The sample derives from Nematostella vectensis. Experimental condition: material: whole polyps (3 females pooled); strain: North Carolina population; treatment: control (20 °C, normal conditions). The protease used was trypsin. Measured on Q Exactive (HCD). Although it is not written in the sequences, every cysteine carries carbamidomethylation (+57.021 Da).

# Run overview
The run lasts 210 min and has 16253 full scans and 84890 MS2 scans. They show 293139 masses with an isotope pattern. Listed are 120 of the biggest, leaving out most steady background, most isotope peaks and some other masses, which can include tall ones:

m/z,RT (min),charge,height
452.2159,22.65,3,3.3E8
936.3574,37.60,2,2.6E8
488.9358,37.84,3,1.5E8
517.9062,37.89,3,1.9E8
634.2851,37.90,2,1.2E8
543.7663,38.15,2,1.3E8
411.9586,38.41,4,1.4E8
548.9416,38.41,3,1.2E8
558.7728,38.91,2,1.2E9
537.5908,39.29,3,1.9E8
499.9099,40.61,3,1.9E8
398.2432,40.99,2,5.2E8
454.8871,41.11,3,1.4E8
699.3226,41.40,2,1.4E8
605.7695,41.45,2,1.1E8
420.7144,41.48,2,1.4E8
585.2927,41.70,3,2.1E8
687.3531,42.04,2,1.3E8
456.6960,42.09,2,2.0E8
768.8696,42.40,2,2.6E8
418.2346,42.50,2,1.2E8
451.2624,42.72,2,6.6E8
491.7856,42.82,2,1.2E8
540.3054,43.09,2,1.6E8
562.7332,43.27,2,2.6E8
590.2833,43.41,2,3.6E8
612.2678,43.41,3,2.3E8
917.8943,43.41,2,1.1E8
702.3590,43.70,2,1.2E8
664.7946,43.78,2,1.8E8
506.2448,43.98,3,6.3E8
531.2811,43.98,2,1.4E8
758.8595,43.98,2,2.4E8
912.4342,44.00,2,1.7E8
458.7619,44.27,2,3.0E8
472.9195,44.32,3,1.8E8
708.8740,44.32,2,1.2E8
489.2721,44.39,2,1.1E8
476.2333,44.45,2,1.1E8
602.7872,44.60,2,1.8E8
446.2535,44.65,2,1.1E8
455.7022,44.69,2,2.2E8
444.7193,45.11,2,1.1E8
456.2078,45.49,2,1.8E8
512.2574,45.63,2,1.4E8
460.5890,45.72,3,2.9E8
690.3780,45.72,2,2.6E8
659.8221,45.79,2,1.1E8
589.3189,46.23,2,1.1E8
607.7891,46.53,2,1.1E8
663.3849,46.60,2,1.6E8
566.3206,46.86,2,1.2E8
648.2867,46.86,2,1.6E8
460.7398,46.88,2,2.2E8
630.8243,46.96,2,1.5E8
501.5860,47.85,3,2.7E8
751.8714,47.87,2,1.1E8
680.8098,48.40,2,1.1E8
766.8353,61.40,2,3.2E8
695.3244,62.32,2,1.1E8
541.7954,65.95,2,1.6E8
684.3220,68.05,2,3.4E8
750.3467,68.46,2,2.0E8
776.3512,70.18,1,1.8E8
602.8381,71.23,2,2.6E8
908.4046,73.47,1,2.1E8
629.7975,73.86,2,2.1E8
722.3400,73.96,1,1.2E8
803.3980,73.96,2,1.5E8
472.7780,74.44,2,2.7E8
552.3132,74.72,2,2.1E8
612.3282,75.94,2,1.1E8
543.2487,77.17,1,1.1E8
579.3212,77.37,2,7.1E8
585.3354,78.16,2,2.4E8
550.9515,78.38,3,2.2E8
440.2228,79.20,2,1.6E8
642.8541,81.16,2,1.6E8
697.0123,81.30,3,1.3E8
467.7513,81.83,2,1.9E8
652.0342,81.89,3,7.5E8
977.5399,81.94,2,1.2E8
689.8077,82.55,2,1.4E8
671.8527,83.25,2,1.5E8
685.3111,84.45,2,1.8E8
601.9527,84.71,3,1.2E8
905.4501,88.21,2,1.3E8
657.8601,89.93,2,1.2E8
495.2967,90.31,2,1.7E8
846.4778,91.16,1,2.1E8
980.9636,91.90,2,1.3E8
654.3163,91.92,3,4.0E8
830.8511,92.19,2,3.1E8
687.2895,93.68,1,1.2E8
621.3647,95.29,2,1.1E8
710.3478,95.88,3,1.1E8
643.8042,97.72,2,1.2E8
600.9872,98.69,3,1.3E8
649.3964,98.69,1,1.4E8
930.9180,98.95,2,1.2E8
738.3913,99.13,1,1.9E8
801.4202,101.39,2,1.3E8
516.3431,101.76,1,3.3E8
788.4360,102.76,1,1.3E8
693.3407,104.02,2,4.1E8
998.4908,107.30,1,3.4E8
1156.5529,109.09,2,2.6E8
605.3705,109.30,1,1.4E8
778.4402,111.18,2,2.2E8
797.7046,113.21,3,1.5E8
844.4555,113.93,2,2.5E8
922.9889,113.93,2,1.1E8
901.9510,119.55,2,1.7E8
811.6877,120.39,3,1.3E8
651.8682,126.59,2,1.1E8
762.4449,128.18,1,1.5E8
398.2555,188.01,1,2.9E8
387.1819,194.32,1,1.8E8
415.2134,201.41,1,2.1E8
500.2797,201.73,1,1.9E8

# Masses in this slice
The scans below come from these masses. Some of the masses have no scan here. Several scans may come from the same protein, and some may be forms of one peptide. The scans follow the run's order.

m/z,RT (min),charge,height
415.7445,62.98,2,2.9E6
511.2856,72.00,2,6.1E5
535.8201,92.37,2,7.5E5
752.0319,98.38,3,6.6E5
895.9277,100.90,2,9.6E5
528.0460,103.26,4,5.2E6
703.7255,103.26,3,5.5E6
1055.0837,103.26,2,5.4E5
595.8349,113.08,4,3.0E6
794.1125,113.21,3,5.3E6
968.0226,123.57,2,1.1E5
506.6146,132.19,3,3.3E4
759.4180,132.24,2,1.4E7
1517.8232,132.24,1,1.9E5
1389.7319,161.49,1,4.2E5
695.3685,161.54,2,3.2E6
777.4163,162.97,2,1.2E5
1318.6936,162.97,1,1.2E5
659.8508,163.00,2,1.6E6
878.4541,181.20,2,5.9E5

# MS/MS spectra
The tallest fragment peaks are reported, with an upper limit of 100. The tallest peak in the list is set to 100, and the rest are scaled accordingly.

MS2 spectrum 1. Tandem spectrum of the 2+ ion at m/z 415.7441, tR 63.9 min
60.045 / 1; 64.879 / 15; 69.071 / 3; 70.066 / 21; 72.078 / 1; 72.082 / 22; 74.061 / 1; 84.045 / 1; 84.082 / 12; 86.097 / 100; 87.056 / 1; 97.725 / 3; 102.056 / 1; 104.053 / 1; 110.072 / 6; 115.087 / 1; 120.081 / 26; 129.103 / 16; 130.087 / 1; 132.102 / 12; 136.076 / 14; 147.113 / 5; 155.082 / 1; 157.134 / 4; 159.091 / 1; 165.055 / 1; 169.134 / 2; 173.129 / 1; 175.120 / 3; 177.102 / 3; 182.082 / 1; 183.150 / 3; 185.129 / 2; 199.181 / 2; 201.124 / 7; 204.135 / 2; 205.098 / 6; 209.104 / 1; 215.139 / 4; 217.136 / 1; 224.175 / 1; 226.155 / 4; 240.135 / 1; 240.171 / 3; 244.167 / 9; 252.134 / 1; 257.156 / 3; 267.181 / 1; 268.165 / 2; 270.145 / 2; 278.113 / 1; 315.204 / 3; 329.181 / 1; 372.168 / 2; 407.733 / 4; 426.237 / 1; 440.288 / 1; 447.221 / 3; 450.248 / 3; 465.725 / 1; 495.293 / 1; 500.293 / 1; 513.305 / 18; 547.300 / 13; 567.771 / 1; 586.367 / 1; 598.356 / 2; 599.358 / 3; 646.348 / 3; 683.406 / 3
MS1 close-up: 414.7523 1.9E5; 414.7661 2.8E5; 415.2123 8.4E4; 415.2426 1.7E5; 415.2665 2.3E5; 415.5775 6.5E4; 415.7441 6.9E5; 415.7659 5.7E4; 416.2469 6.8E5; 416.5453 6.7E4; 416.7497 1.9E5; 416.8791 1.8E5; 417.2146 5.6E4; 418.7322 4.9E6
Annotated peaks: 86.097: immonium L/I, 120.081: immonium F, 70.066: immonium P, 513.305: y5, 129.103: y1-H2O, 84.082: immonium K-NH3, 244.167: y2, 205.098: b2, 147.113: y1, 226.155: y2-H2O, 683.406: y7, 257.156: y5²⁺, 177.102: a2, 315.204: y3, 268.165: int(GIP), 270.145: int(PTA), 130.087: y1-NH3, 495.293: y5-H2O, 74.061: immonium T, 252.134: int(PTA-H2O)
Suggested sequence: FGIPTAPK - good, 95%
Protein: Uncharacterized protein (NEMVEDRAFT_v1g246356, A7SND9)

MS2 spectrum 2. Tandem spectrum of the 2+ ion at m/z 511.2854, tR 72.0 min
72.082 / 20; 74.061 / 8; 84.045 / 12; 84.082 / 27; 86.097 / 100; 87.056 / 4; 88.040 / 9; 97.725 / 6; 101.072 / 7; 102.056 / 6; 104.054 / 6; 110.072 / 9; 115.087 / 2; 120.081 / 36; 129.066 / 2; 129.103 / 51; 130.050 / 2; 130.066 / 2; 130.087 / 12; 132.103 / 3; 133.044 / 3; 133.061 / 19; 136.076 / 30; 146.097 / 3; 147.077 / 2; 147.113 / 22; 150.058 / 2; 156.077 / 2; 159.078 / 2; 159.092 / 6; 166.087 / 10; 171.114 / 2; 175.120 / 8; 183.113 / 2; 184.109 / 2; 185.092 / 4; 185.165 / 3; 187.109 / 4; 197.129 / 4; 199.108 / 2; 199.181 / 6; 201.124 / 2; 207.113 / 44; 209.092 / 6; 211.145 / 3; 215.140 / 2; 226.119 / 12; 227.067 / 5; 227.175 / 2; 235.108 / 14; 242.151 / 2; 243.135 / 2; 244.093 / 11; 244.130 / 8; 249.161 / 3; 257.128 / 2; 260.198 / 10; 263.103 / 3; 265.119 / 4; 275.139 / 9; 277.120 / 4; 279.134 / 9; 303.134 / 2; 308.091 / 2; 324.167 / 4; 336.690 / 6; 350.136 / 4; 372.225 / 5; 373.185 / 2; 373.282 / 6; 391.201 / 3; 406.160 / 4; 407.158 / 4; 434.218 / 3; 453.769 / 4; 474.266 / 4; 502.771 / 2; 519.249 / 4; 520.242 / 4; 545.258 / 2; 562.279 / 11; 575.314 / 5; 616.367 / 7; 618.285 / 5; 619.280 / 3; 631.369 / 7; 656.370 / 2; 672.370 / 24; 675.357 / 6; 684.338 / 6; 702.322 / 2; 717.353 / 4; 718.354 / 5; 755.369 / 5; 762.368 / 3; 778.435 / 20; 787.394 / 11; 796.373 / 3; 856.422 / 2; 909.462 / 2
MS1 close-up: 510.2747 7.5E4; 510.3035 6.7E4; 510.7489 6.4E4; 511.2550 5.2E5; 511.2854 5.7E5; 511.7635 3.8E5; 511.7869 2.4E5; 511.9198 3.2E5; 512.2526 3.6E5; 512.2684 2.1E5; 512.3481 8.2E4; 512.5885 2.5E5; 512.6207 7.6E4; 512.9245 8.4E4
Annotated peaks: 86.097: immonium L/I, 129.103: y1-H2O, 120.081: immonium F, 84.082: immonium K-NH3, 147.113: y1, 778.435: y6, 130.087: y1-NH3, 84.045: immonium E-H2O, 226.119: b2-H2O, 260.198: y2, 88.040: a1, 244.130: b2, 631.369: y5, 102.056: immonium E, 373.282: y3, 453.769: y7²⁺, 520.242: b4, 406.160: int(FEE), 519.249: int(FEEL), 762.368: b6, 391.201: b3, 502.771: p-NH3²⁺, 373.185: b3-H2O
Suggested sequence: DKFEELLK - firm, 99%
Protein: Activator of Hsp90 ATPase AHSA1-like N-terminal domain-containing protein (NEMVEDRAFT_v1g118846, A7SHS1)

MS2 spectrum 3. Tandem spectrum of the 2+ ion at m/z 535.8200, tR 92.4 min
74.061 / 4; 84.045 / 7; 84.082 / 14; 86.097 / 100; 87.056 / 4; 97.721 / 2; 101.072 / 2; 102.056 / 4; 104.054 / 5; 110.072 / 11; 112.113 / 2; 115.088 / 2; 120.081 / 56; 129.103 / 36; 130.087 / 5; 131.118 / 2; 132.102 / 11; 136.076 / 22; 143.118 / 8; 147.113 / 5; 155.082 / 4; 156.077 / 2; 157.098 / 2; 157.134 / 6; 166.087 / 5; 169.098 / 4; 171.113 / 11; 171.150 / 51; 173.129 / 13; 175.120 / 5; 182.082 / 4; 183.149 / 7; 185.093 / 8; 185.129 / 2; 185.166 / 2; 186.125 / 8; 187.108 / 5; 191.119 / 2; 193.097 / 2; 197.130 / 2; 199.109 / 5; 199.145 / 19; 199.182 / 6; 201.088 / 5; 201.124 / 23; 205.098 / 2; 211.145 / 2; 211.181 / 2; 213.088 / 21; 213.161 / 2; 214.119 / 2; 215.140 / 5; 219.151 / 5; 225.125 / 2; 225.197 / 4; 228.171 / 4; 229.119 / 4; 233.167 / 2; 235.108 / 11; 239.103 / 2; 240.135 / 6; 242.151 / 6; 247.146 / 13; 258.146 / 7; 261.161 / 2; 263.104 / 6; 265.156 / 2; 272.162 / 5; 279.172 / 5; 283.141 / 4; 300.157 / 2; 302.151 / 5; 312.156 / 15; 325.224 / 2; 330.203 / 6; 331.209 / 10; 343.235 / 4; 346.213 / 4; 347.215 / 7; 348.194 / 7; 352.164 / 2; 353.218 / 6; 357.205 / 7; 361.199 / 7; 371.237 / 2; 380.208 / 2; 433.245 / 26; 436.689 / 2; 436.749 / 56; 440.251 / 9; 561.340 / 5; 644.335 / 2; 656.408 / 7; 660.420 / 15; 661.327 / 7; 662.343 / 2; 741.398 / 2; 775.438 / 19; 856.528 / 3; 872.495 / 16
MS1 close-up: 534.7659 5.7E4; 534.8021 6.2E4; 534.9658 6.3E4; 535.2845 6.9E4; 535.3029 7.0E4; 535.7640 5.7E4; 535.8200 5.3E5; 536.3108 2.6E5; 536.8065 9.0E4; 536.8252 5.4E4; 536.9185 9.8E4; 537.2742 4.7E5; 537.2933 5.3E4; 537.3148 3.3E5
Annotated peaks: 86.097: immonium L/I, 120.081: immonium F, 436.749: y8²⁺, 171.150: a2, 433.245: y4, 213.088: int(PD), 199.145: b2, 775.438: y7, 872.495: y8, 312.156: int(VPD), 84.082: immonium K-NH3, 132.102: y1, 440.251: int(PDVK), 185.093: int(PD-CO), 561.340: y5, 302.151: int(PGF), 279.172: y2, 228.171: int(VK), 155.082: int(PG), 205.098: int(GF), 197.130: int(VP), 261.161: y2-H2O, 325.224: int(VKP)
Suggested sequence: VVPDVKPGFL - firm, 99%
Protein: Aromatic-L-amino-acid decarboxylase (NEMVEDRAFT_v1g204120, A7RYR9)

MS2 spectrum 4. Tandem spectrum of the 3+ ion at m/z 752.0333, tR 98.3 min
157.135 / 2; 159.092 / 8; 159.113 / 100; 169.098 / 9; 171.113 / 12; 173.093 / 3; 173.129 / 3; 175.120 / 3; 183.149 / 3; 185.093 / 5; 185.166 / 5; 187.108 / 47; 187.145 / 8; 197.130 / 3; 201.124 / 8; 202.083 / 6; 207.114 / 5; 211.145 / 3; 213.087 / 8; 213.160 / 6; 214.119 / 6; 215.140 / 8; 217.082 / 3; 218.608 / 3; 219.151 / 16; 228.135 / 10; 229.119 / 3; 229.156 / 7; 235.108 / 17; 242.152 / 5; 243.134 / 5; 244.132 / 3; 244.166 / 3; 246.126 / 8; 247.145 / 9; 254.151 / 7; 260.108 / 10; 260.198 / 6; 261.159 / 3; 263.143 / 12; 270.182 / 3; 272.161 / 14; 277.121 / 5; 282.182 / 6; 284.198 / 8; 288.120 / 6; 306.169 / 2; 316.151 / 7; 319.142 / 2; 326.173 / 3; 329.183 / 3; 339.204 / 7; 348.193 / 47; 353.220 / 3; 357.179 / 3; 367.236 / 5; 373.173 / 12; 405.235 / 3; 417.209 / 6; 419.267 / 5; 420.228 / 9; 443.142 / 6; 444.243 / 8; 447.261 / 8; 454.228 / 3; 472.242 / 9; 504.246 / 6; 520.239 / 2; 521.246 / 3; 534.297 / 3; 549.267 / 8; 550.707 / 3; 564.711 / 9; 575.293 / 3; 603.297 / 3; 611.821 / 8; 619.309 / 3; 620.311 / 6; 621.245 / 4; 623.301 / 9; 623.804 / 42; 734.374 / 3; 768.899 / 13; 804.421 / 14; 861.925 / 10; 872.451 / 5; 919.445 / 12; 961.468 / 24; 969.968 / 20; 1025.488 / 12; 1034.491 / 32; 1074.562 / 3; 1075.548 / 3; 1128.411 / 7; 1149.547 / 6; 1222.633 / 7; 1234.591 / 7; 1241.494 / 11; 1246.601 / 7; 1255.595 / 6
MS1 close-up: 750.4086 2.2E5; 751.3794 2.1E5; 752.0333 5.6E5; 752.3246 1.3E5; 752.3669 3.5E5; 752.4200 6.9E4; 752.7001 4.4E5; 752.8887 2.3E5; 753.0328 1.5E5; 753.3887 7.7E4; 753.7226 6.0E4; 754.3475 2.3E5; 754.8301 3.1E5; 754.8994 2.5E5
Annotated peaks: 159.113: a2, 187.108: b2, 1034.491: y18²⁺, 969.968: y17²⁺, 804.421: y14²⁺, 768.899: y13²⁺, 1025.488: y18-H2O²⁺, 919.445: y16²⁺, 861.925: y15²⁺, 169.098: b2-H2O, 420.228: y3, 549.267: y4, 316.151: b3, 260.198: y2, 329.183: int(AGSL)
Suggested sequence: SVETDDAGSLRGEQFLECLK - good, 90%
Protein: Aromatic-L-amino-acid decarboxylase (NEMVEDRAFT_v1g204120, A7RYR9)

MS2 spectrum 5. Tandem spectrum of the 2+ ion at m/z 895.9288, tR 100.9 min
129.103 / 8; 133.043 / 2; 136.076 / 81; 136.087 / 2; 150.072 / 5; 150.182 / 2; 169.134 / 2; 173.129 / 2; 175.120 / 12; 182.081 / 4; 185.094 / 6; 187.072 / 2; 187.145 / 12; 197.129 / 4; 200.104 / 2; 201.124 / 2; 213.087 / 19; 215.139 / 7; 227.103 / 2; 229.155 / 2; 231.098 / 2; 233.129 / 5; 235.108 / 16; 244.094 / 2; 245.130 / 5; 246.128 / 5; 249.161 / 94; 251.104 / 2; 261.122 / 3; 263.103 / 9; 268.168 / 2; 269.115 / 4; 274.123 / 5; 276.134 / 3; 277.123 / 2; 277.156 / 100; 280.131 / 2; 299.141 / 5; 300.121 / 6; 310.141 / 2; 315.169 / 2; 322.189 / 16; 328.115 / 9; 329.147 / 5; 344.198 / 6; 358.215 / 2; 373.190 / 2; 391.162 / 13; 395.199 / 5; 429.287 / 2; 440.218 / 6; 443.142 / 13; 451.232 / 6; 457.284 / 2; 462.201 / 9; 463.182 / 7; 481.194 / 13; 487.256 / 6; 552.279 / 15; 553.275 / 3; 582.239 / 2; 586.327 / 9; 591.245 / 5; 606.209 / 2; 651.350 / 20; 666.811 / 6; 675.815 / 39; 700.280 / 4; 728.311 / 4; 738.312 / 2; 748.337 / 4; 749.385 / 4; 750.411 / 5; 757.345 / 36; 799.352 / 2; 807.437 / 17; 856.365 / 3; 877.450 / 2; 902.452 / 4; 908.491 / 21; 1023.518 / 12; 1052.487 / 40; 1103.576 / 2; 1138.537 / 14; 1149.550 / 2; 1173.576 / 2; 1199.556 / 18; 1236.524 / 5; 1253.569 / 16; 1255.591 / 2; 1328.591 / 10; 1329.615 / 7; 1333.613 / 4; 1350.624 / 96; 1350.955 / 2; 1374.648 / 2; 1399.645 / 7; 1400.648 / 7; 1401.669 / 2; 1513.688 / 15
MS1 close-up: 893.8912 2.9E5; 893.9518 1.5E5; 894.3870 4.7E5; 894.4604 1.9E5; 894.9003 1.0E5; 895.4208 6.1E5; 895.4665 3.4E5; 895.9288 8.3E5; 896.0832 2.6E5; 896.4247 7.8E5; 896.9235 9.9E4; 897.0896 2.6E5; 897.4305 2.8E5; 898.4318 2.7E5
Annotated peaks: 277.156: b2, 1350.624: y12, 249.161: a2, 136.076: immonium Y, 675.815: y12²⁺, 757.345: y13²⁺, 908.491: y8, 651.350: y5, 213.087: int(PD), 807.437: y7, 1253.569: y11, 322.189: y2, 1513.688: y13, 552.279: y4, 1138.537: y10, 443.142: int(PDDD), 175.120: y1, 1023.518: y9, 328.115: int(PDD), 440.218: b3, 185.094: int(PD-CO), 451.232: y3, 666.811: y12-H2O²⁺, 233.129: int(YP-CO), 750.411: y6, 748.337: y13-H2O²⁺, 261.122: int(YP), 201.124: int(VT), 231.098: int(TE), 173.129: int(VT-CO)
Suggested sequence: IYYPDDDTGVVTEFR with an M+1 precursor - firm, 99%
Protein: Aromatic-L-amino-acid decarboxylase (NEMVEDRAFT_v1g204120, A7RYR9)

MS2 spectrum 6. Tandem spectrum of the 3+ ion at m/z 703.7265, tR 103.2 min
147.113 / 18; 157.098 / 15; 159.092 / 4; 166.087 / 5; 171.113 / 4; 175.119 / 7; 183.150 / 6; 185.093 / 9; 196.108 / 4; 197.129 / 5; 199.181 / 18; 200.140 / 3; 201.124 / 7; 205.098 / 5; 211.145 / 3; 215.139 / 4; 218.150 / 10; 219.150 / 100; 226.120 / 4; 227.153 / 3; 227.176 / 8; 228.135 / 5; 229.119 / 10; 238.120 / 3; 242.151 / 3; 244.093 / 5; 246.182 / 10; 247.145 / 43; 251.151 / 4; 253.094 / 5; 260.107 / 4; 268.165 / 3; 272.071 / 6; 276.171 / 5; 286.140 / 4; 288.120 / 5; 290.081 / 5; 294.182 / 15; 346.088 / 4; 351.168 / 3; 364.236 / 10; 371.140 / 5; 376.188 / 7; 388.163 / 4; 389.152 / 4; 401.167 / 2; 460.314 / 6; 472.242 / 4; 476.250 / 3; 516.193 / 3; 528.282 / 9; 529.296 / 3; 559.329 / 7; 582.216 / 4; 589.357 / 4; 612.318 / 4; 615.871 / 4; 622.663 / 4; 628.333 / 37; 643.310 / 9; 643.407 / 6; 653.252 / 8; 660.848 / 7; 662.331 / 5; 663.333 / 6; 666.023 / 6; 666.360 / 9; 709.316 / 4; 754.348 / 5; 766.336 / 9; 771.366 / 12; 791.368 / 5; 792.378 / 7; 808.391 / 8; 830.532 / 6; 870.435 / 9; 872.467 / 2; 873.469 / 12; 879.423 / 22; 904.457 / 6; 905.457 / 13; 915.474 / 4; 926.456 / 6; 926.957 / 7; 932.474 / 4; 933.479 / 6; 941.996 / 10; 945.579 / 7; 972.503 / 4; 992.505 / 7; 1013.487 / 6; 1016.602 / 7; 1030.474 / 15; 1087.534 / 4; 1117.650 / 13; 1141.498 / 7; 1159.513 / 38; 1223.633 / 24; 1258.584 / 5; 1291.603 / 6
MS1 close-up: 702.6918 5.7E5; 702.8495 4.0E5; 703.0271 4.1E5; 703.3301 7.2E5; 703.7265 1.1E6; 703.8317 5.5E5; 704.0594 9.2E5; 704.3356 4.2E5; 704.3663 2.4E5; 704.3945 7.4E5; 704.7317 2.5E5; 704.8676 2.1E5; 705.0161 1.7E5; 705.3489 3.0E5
Annotated peaks: 628.333: y17³⁺, 879.423: b8, 199.181: a2, 147.113: y1, 1117.650: y10, 873.469: y16²⁺, 246.182: y2, 364.236: b3, 941.996: y17²⁺, 666.360: y18³⁺ M+1, 808.391: b7, 227.176: b2, 1016.602: y9, 559.329: y10²⁺, 992.505: b9, 933.479: y17-NH3²⁺, 666.023: y18³⁺, 830.532: y7, 460.314: y4, 288.120: int(TAD), 709.316: b6, 589.357: y5, 615.871: y11²⁺, 346.088: int(DDD), 286.140: int(DVA), 401.167: int(DDVA)
Suggested sequence: ILHDDDVAITADKIETLVK - firm, 99%
Protein: Large ribosomal subunit protein P1 (NEMVEDRAFT_v1g186829, A7S837)

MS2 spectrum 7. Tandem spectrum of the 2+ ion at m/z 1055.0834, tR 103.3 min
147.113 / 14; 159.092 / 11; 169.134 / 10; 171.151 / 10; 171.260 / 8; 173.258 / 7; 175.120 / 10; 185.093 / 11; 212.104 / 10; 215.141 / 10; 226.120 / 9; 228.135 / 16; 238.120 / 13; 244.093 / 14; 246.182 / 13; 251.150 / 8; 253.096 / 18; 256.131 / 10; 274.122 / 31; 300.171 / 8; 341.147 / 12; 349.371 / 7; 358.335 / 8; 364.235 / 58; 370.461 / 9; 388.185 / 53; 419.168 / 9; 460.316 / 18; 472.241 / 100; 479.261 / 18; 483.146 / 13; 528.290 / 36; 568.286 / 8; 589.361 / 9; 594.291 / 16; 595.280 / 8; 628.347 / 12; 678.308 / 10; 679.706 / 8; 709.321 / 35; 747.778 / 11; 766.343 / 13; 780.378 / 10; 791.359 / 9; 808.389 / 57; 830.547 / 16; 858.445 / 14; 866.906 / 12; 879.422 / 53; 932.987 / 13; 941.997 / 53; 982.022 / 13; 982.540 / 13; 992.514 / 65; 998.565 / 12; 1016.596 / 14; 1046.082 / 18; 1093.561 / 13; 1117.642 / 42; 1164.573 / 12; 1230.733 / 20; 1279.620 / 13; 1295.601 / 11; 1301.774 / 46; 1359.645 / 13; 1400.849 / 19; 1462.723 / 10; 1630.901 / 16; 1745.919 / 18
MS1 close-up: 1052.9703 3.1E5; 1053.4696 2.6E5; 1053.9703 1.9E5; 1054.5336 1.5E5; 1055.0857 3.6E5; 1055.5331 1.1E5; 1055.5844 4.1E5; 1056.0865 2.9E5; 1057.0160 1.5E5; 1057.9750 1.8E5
The same neutral mass as scan 6, at another charge and at about the same time. The peaks in common include scan 6's y1, y2, y4, y5, y7, y9, y10 and y17²⁺.
Annotated peaks: 992.514: b9, 364.235: b3, 808.389: b7, 879.422: b8, 941.997: y17²⁺, 1301.774: y12, 1117.642: y10, 709.321: b6, 1230.733: y11, 1400.849: y13, 479.261: b4, 1745.919: y16, 253.096: int(HD), 1046.082: p-H2O²⁺, 460.316: y4, 830.547: y7, 594.291: b5, 1630.901: y15, 1016.596: y9, 147.113: y1, 1279.620: b12, 982.022: b18²⁺, 246.182: y2, 932.987: y17-H2O²⁺, 1093.561: b10, 483.146: int(HDDD), 1164.573: b11, 215.141: int(IT), 589.361: y5, 251.150: int(LH)
Suggested sequence: ILHDDDVAITADKIETLVK - firm, 99%
Protein: Large ribosomal subunit protein P1 (NEMVEDRAFT_v1g186829, A7S837)

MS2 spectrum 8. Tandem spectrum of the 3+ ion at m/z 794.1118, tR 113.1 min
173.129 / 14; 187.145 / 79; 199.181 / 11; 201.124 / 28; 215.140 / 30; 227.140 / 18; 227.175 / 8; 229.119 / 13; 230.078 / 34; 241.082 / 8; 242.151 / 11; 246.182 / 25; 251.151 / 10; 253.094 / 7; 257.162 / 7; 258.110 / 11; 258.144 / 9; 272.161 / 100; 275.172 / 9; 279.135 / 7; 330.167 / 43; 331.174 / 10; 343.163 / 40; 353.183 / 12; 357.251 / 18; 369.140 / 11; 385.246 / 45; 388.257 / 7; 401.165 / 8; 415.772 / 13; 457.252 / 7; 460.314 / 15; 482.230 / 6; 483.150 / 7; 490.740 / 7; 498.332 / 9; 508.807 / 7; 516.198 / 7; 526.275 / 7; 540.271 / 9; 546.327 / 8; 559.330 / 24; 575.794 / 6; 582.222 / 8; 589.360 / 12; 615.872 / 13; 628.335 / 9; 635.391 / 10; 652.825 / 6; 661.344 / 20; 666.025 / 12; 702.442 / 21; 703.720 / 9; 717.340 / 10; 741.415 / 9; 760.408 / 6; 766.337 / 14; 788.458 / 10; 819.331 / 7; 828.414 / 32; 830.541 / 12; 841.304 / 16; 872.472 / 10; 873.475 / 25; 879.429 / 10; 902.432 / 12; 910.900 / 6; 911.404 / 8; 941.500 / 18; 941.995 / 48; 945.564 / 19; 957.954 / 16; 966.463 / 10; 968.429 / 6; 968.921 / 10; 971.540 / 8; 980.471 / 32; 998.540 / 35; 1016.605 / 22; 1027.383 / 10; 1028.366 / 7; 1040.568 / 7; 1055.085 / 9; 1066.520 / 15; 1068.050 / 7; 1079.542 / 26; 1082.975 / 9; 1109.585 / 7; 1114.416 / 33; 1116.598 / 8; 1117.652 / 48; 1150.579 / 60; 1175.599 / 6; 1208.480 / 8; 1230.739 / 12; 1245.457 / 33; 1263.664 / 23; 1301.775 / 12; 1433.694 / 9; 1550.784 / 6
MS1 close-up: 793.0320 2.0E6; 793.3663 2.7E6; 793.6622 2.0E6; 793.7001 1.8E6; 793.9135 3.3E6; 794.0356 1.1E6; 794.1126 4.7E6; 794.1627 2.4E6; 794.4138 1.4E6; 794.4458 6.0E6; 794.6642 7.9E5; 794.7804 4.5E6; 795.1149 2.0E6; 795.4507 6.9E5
Compared with scan 6, the neutral mass is about 271.16 Da heavier. Shared peaks include that scan's y5, y7, y9, y10, y10²⁺, y11²⁺, y16²⁺ and y17²⁺. Shifted by that mass: that scan's b2 to 498.332 (b5 here), b3 to 635.391 (b6 here), b6 to 980.471 (b9 here), b7 to 1079.542 (b10 here), b8 to 1150.579 (b11 here).
Annotated peaks: 272.161: b3, 187.145: int(IT-CO), 1150.579: b11, 1117.652: y10, 941.995: y17²⁺, 385.246: b4, 998.540: y18²⁺, 980.471: b9, 215.140: int(IT), 1079.542: b10, 873.475: y16²⁺, 246.182: y2, 559.330: y10²⁺, 1263.664: b12, 1016.605: y9, 702.442: y6, 945.564: y8, 357.251: a4, 460.314: y4, 415.772: y7²⁺, 615.872: y11²⁺, 1230.739: y11, 1301.775: y12, 589.360: y5, 830.541: y7, 199.181: int(LI-CO), 251.151: int(LH), 635.391: b6, 741.415: y20³⁺, 498.332: b5, 1055.085: y19²⁺, 703.720: y19³⁺, 540.271: b10²⁺, 401.165: int(DDVA), 227.175: int(LI), 508.807: y9²⁺, 490.740: b9²⁺, 483.150: int(HDDD), 253.094: int(HD), 575.794: b11²⁺, 1550.784: b15
Suggested sequence: SALILHDDDVAITADKIETLVK - firm, 98%
Protein: Large ribosomal subunit protein P1 (NEMVEDRAFT_v1g186829, A7S837)

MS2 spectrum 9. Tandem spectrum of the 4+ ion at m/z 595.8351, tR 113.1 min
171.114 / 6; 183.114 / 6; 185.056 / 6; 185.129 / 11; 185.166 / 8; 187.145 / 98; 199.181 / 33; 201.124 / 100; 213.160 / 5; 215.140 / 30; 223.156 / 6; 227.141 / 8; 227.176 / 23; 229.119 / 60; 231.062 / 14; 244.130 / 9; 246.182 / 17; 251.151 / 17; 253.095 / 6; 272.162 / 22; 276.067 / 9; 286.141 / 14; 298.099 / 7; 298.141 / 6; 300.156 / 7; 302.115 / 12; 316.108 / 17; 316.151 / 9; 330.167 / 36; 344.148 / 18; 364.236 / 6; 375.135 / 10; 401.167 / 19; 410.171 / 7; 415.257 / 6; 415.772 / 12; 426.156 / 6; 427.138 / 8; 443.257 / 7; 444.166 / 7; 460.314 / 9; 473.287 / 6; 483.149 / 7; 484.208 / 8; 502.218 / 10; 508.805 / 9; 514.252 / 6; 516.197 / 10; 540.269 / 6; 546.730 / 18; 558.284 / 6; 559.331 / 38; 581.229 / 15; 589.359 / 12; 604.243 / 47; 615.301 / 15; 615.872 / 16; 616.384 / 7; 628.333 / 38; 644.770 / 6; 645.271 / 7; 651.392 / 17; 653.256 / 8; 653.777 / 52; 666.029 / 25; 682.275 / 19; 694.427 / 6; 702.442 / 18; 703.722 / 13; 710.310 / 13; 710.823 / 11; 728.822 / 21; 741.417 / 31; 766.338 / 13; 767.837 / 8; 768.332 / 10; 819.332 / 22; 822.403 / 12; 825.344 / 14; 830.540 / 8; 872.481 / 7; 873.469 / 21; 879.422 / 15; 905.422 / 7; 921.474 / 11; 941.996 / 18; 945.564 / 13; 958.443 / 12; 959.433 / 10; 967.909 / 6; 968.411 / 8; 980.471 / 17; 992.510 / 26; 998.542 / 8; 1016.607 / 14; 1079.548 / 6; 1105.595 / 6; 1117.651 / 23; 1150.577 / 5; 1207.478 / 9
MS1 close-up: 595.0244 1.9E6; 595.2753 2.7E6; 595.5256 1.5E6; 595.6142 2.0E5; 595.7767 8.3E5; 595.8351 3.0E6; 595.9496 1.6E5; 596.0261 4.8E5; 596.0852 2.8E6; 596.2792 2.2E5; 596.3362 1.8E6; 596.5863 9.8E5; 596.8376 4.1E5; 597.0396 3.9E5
Same neutral mass as scan 8, in a different charge state and at about the same time. Shared peaks include scan 8's y10, y10²⁺, y11²⁺, y16²⁺, y17²⁺, y18²⁺, y19³⁺ and y20³⁺.
Annotated peaks: 559.331: y10²⁺, 628.333: y17³⁺, 741.417: y20³⁺, 666.029: y18³⁺, 1117.651: y10, 272.162: b3, 873.469: y16²⁺, 401.167: int(DDVA), 702.442: y6, 941.996: y17²⁺, 246.182: y2, 651.392: y12²⁺, 980.471: b9, 615.872: y11²⁺, 286.141: int(DVA), 1016.607: y9, 945.564: y8, 703.722: y19³⁺, 415.772: y7²⁺, 589.359: y5, 460.314: y4, 508.805: y9²⁺, 830.540: y7, 998.542: y18²⁺, 483.149: int(HDDD), 364.236: int(ILH), 1079.548: b10, 473.287: y8²⁺, 540.269: b10²⁺, 1150.577: b11
Suggested sequence: SALILHDDDVAITADKIETLVK - firm, 99%
Protein: Large ribosomal subunit protein P1 (NEMVEDRAFT_v1g186829, A7S837)

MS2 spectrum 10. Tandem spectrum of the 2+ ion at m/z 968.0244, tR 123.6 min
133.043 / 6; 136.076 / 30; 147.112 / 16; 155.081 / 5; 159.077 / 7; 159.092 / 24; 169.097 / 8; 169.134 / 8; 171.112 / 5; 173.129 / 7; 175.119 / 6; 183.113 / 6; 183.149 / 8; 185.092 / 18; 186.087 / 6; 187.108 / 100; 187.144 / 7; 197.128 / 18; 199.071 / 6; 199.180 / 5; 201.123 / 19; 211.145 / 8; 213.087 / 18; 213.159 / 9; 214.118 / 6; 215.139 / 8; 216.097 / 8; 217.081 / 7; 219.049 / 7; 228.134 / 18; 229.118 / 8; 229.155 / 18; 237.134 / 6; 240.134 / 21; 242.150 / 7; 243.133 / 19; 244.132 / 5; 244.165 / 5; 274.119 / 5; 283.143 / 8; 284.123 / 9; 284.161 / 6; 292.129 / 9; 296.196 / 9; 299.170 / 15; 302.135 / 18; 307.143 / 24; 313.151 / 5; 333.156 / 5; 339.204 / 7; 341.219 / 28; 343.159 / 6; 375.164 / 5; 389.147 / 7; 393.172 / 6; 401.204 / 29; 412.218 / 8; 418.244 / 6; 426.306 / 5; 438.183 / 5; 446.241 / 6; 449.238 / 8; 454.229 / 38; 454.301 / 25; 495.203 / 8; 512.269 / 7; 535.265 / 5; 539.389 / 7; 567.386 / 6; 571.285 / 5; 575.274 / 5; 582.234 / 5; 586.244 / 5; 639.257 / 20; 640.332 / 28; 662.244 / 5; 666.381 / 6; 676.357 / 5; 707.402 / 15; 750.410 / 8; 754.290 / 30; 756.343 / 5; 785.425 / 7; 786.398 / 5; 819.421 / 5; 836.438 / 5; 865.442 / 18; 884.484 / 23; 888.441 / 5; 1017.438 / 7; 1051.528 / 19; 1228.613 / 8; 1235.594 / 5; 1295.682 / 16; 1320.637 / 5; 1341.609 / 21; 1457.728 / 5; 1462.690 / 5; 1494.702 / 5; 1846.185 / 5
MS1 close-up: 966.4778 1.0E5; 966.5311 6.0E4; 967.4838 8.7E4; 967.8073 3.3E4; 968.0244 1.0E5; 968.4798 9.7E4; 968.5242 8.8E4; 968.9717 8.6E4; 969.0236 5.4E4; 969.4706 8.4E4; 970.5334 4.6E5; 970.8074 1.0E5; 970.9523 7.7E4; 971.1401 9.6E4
Annotated peaks: 187.108: y2, 454.229: y5-H2O, 401.204: y4, 640.332: y7, 884.484: b9, 240.134: int(PAA), 1051.528: y12, 302.135: y3, 1295.682: b14, 284.123: y3-H2O, 296.196: int(VPV), 412.218: int(PGSAV), 216.097: int(GSA), 169.097: y2-H2O, 159.077: b2, 339.204: int(AVPA), 242.150: int(AAV), 785.425: b8, 284.161: int(SPV), 393.172: b4, 375.164: b4-H2O, 313.151: int(PGSA), 571.285: b6-H2O
Suggested sequence: SAFSPVPVVPGSAVPAAVDPA - good, 90%
Protein: Uncharacterized protein (NEMVEDRAFT_v1g246356, A7SND9)

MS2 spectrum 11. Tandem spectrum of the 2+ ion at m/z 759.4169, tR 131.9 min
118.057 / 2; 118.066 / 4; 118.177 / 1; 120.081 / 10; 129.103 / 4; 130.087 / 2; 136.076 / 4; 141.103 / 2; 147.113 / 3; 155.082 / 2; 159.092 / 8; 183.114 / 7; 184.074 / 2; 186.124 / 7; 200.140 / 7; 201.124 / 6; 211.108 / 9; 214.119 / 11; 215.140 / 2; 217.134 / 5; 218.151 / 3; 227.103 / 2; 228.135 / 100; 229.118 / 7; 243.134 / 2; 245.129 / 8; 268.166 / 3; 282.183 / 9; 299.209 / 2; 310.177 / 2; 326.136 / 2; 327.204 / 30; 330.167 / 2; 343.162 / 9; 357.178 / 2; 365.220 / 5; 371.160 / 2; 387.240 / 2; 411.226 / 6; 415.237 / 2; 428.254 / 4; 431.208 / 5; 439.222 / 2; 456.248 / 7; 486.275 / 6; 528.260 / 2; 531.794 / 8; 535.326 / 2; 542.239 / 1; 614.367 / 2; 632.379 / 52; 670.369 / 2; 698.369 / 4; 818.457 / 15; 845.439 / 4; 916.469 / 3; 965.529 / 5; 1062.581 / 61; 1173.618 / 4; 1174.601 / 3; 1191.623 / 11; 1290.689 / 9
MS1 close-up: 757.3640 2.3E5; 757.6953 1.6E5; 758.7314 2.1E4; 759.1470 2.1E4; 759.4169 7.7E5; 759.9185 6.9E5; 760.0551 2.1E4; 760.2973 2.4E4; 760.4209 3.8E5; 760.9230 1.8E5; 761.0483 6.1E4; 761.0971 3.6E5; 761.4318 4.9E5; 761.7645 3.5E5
Annotated peaks: 228.135: b2, 1062.581: y9, 632.379: y6, 327.204: b3, 818.457: y7, 1191.623: y10, 214.119: int(NV), 120.081: immonium F, 211.108: b2-NH3, 1290.689: y11, 343.162: int(NVE), 531.794: y9²⁺, 159.092: immonium W, 245.129: int(PF), 456.248: b4, 229.118: int(VE), 200.140: a2, 186.124: int(NV-CO), 201.124: y2-NH3, 486.275: int(PGLFA), 431.208: int(PFW), 365.220: y3, 217.134: int(PF-CO), 965.529: y8, 428.254: a4, 1173.618: y10-H2O, 129.103: y1-H2O, 698.369: int(PFWPGL), 147.113: y1, 1174.601: y10-NH3, 218.151: y2, 268.166: int(PGL), 415.237: int(PGLF), 227.103: int(EP), 439.222: b4-NH3, 310.177: b3-NH3, 299.209: a3, 155.082: int(PG), 535.326: y5, 528.260: int(PFWP), 130.087: y1-NH3
Suggested sequence: INVEPFWPGLFAK - firm, 99%
Protein: Large ribosomal subunit protein P1 (NEMVEDRAFT_v1g186829, A7S837)

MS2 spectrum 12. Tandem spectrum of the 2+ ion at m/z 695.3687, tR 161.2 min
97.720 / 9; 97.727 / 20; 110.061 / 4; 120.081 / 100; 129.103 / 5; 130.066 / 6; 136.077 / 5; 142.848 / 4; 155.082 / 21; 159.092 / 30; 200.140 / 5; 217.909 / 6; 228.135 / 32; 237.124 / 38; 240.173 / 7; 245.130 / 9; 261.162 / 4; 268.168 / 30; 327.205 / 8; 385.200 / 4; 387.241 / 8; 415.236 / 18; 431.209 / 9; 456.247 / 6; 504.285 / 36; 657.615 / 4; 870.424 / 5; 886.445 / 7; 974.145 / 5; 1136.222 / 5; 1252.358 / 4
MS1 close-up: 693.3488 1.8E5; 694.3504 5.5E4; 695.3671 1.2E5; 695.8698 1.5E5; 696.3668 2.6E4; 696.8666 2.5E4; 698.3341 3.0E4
Compared with scan 11, this peptide measures about 128.10 Da lighter. Shared peaks include that scan's b2, b3 and b4. Shifted by that mass: scan 11's y3 to 237.124 (y2 here), y6 to 504.285 (y5 here).
Annotated peaks: 120.081: immonium F, 237.124: y2, 504.285: y5, 228.135: b2, 159.092: immonium W, 268.168: int(PGL), 155.082: int(PG), 415.236: int(PGLF), 431.209: int(PFW), 245.130: int(PF), 327.205: b3, 886.445: b7, 456.247: b4, 200.140: a2, 261.162: int(LF)
Suggested sequence: INVEPFWPGLFA - good, 85%
Protein: Large ribosomal subunit protein P1 (NEMVEDRAFT_v1g186829, A7S837)

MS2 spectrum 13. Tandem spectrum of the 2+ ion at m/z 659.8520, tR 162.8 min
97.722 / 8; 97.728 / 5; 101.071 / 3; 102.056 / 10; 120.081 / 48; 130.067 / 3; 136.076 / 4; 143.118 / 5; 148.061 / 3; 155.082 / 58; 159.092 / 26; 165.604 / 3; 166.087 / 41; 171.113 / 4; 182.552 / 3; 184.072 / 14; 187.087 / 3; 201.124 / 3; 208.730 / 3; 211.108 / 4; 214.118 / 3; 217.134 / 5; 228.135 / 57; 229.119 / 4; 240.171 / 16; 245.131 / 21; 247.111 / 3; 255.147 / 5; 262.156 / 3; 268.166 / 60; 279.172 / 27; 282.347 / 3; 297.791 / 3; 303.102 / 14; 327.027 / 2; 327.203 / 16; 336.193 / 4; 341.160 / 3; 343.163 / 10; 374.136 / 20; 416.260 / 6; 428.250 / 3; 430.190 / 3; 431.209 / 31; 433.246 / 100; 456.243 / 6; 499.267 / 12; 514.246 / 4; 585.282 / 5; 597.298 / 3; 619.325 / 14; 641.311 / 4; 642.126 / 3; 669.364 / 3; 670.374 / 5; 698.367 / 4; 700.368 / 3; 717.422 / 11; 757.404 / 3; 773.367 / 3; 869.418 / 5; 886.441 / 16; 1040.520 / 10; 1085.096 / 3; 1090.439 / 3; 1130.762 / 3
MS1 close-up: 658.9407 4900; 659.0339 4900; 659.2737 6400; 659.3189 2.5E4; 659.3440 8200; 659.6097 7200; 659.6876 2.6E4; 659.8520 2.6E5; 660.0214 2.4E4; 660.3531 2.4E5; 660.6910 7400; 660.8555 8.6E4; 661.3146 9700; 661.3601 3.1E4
Relative to scan 12, this peptide measures about 71.03 Da lighter. Shared peaks include scan 12's b2, b3, b4 and b7. Shifted by that mass: that scan's y2 to 166.087 (y1 here), y5 to 433.246 (y4 here).
Annotated peaks: 433.246: y4, 268.166: int(PGL), 155.082: int(PG), 228.135: b2, 120.081: immonium F, 166.087: y1, 431.209: int(PFW), 279.172: y2, 159.092: immonium W, 245.131: int(PF), 327.203: b3, 886.441: b7, 619.325: y5, 343.163: int(NVE), 1040.520: b9, 102.056: immonium E, 456.243: b4, 585.282: int(PFWPG), 869.418: b7-NH3, 217.134: int(PF-CO), 143.118: int(GL-CO), 211.108: b2-NH3, 171.113: int(GL), 336.193: y3, 698.367: int(PFWPGL), 229.119: int(VE), 700.368: b6, 201.124: int(VE-CO), 214.118: int(NV), 428.250: a4, 341.160: int(WPG)
Suggested sequence: INVEPFWPGLF - firm, 99%
Protein: Large ribosomal subunit protein P1 (NEMVEDRAFT_v1g186829, A7S837)

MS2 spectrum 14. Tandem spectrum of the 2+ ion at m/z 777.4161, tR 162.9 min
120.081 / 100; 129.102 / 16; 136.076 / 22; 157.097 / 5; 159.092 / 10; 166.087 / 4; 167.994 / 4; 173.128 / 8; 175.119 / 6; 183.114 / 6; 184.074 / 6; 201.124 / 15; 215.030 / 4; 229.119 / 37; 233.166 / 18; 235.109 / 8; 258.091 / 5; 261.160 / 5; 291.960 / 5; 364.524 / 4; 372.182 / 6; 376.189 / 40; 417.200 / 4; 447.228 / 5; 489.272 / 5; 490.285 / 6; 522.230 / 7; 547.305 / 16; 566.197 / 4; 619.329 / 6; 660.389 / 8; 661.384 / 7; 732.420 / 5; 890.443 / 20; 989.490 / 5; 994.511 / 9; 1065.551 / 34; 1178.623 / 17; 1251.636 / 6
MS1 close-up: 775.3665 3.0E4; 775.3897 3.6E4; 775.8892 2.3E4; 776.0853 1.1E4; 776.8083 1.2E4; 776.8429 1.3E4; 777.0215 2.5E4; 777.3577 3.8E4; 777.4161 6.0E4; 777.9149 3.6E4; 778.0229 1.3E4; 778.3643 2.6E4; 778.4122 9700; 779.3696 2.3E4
Annotated peaks: 120.081: immonium F, 376.189: b3, 229.119: b2, 1065.551: y9, 233.166: int(FI-CO), 1178.623: y10, 129.102: y1-H2O, 201.124: a2, 994.511: y8, 490.285: y4, 619.329: y5, 261.160: int(FI), 489.272: b4, 732.420: y6, 447.228: int(DFIA)
Suggested sequence: IDFIADFLETIEK - firm, 99%
Protein: Aromatic-L-amino-acid decarboxylase (NEMVEDRAFT_v1g204120, A7RYR9)

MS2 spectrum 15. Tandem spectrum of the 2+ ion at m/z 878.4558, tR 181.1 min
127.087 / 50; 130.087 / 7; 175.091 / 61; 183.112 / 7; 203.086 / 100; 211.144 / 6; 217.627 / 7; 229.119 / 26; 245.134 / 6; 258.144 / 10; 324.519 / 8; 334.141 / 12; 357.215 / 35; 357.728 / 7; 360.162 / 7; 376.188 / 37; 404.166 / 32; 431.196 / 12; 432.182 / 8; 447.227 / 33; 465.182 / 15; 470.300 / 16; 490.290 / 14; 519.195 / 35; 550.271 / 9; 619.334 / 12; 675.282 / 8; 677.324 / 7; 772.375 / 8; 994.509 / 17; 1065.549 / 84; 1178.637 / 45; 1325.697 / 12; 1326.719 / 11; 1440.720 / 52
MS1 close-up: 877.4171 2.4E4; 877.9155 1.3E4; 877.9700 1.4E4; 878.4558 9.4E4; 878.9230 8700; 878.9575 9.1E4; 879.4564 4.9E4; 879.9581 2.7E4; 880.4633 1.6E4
Compared with scan 14, the neutral mass is about 202.08 Da heavier. Shared peaks include that scan's y4, y5, y8, y9 and y10. Moved by the same mass: scan 14's b2 to 431.196 (b4 here).
Annotated peaks: 203.086: b2, 1065.549: y9, 175.091: a2, 1440.720: y12, 1178.637: y10, 376.188: int(IDF), 447.227: int(DFIA), 229.119: int(ID), 994.509: y8, 490.290: y4, 334.141: int(ADF), 1325.697: y11, 619.334: y5, 431.196: b4, 258.144: y2-H2O, 360.162: int(MID), 130.087: y1-NH3, 245.134: int(MI)
Suggested sequence: AMIDFIADFLETIEK - firm, 99%
Protein: Aromatic-L-amino-acid decarboxylase (NEMVEDRAFT_v1g204120, A7RYR9)

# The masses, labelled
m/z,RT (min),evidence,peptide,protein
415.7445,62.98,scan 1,FGIPTAPK,Uncharacterized protein (A7SND9)
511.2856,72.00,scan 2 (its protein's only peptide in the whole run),DKFEELLK,Activator of Hsp90 ATPase AHSA1-like N-terminal domain-containing protein (A7SHS1) (rests on one peptide)
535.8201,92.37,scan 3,VVPDVKPGFL,Aromatic-L-amino-acid decarboxylase (A7RYR9)
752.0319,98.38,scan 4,SVETDDAGSLRGEQFLECLK,Aromatic-L-amino-acid decarboxylase (A7RYR9)
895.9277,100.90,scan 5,IYYPDDDTGVVTEFR with an M+1 precursor,Aromatic-L-amino-acid decarboxylase (A7RYR9)
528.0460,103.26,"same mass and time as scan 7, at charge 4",ILHDDDVAITADKIETLVK,Large ribosomal subunit protein P1 (A7S837)
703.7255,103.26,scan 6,ILHDDDVAITADKIETLVK,Large ribosomal subunit protein P1 (A7S837)
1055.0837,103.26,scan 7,ILHDDDVAITADKIETLVK,Large ribosomal subunit protein P1 (A7S837)
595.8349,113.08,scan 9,SALILHDDDVAITADKIETLVK,Large ribosomal subunit protein P1 (A7S837)
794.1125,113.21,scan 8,SALILHDDDVAITADKIETLVK,Large ribosomal subunit protein P1 (A7S837)
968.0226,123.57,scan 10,SAFSPVPVVPGSAVPAAVDPA,Uncharacterized protein (A7SND9)
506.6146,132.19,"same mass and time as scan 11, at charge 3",INVEPFWPGLFAK,Large ribosomal subunit protein P1 (A7S837)
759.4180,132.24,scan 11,INVEPFWPGLFAK,Large ribosomal subunit protein P1 (A7S837)
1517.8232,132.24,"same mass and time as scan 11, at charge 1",INVEPFWPGLFAK,Large ribosomal subunit protein P1 (A7S837)
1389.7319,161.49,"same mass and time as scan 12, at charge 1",INVEPFWPGLFA,Large ribosomal subunit protein P1 (A7S837)
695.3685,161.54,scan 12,INVEPFWPGLFA,Large ribosomal subunit protein P1 (A7S837)
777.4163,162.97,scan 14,IDFIADFLETIEK,Aromatic-L-amino-acid decarboxylase (A7RYR9)
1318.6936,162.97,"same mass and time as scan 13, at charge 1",INVEPFWPGLF,Large ribosomal subunit protein P1 (A7S837)
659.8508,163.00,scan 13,INVEPFWPGLF,Large ribosomal subunit protein P1 (A7S837)
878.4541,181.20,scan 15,AMIDFIADFLETIEK,Aromatic-L-amino-acid decarboxylase (A7RYR9)

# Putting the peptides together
- Scans 1 and 10: 2 peptides of Uncharacterized protein (NEMVEDRAFT_v1g246356, A7SND9). These scans cover residues 327-334 and 492-512 of its 633 residues.
- Scans 3, 4, 5, 14 and 15: 5 peptides of Aromatic-L-amino-acid decarboxylase (NEMVEDRAFT_v1g204120, A7RYR9). These scans cover residues 12-26, 29-38, 213-232 and 336-350 of its 455 residues.
- Scans 6, 7, 8, 9, 11, 12 and 13: 5 peptides of Large ribosomal subunit protein P1 (NEMVEDRAFT_v1g186829, A7S837). These scans cover residues 12-33 and 37-49 of its 110 residues.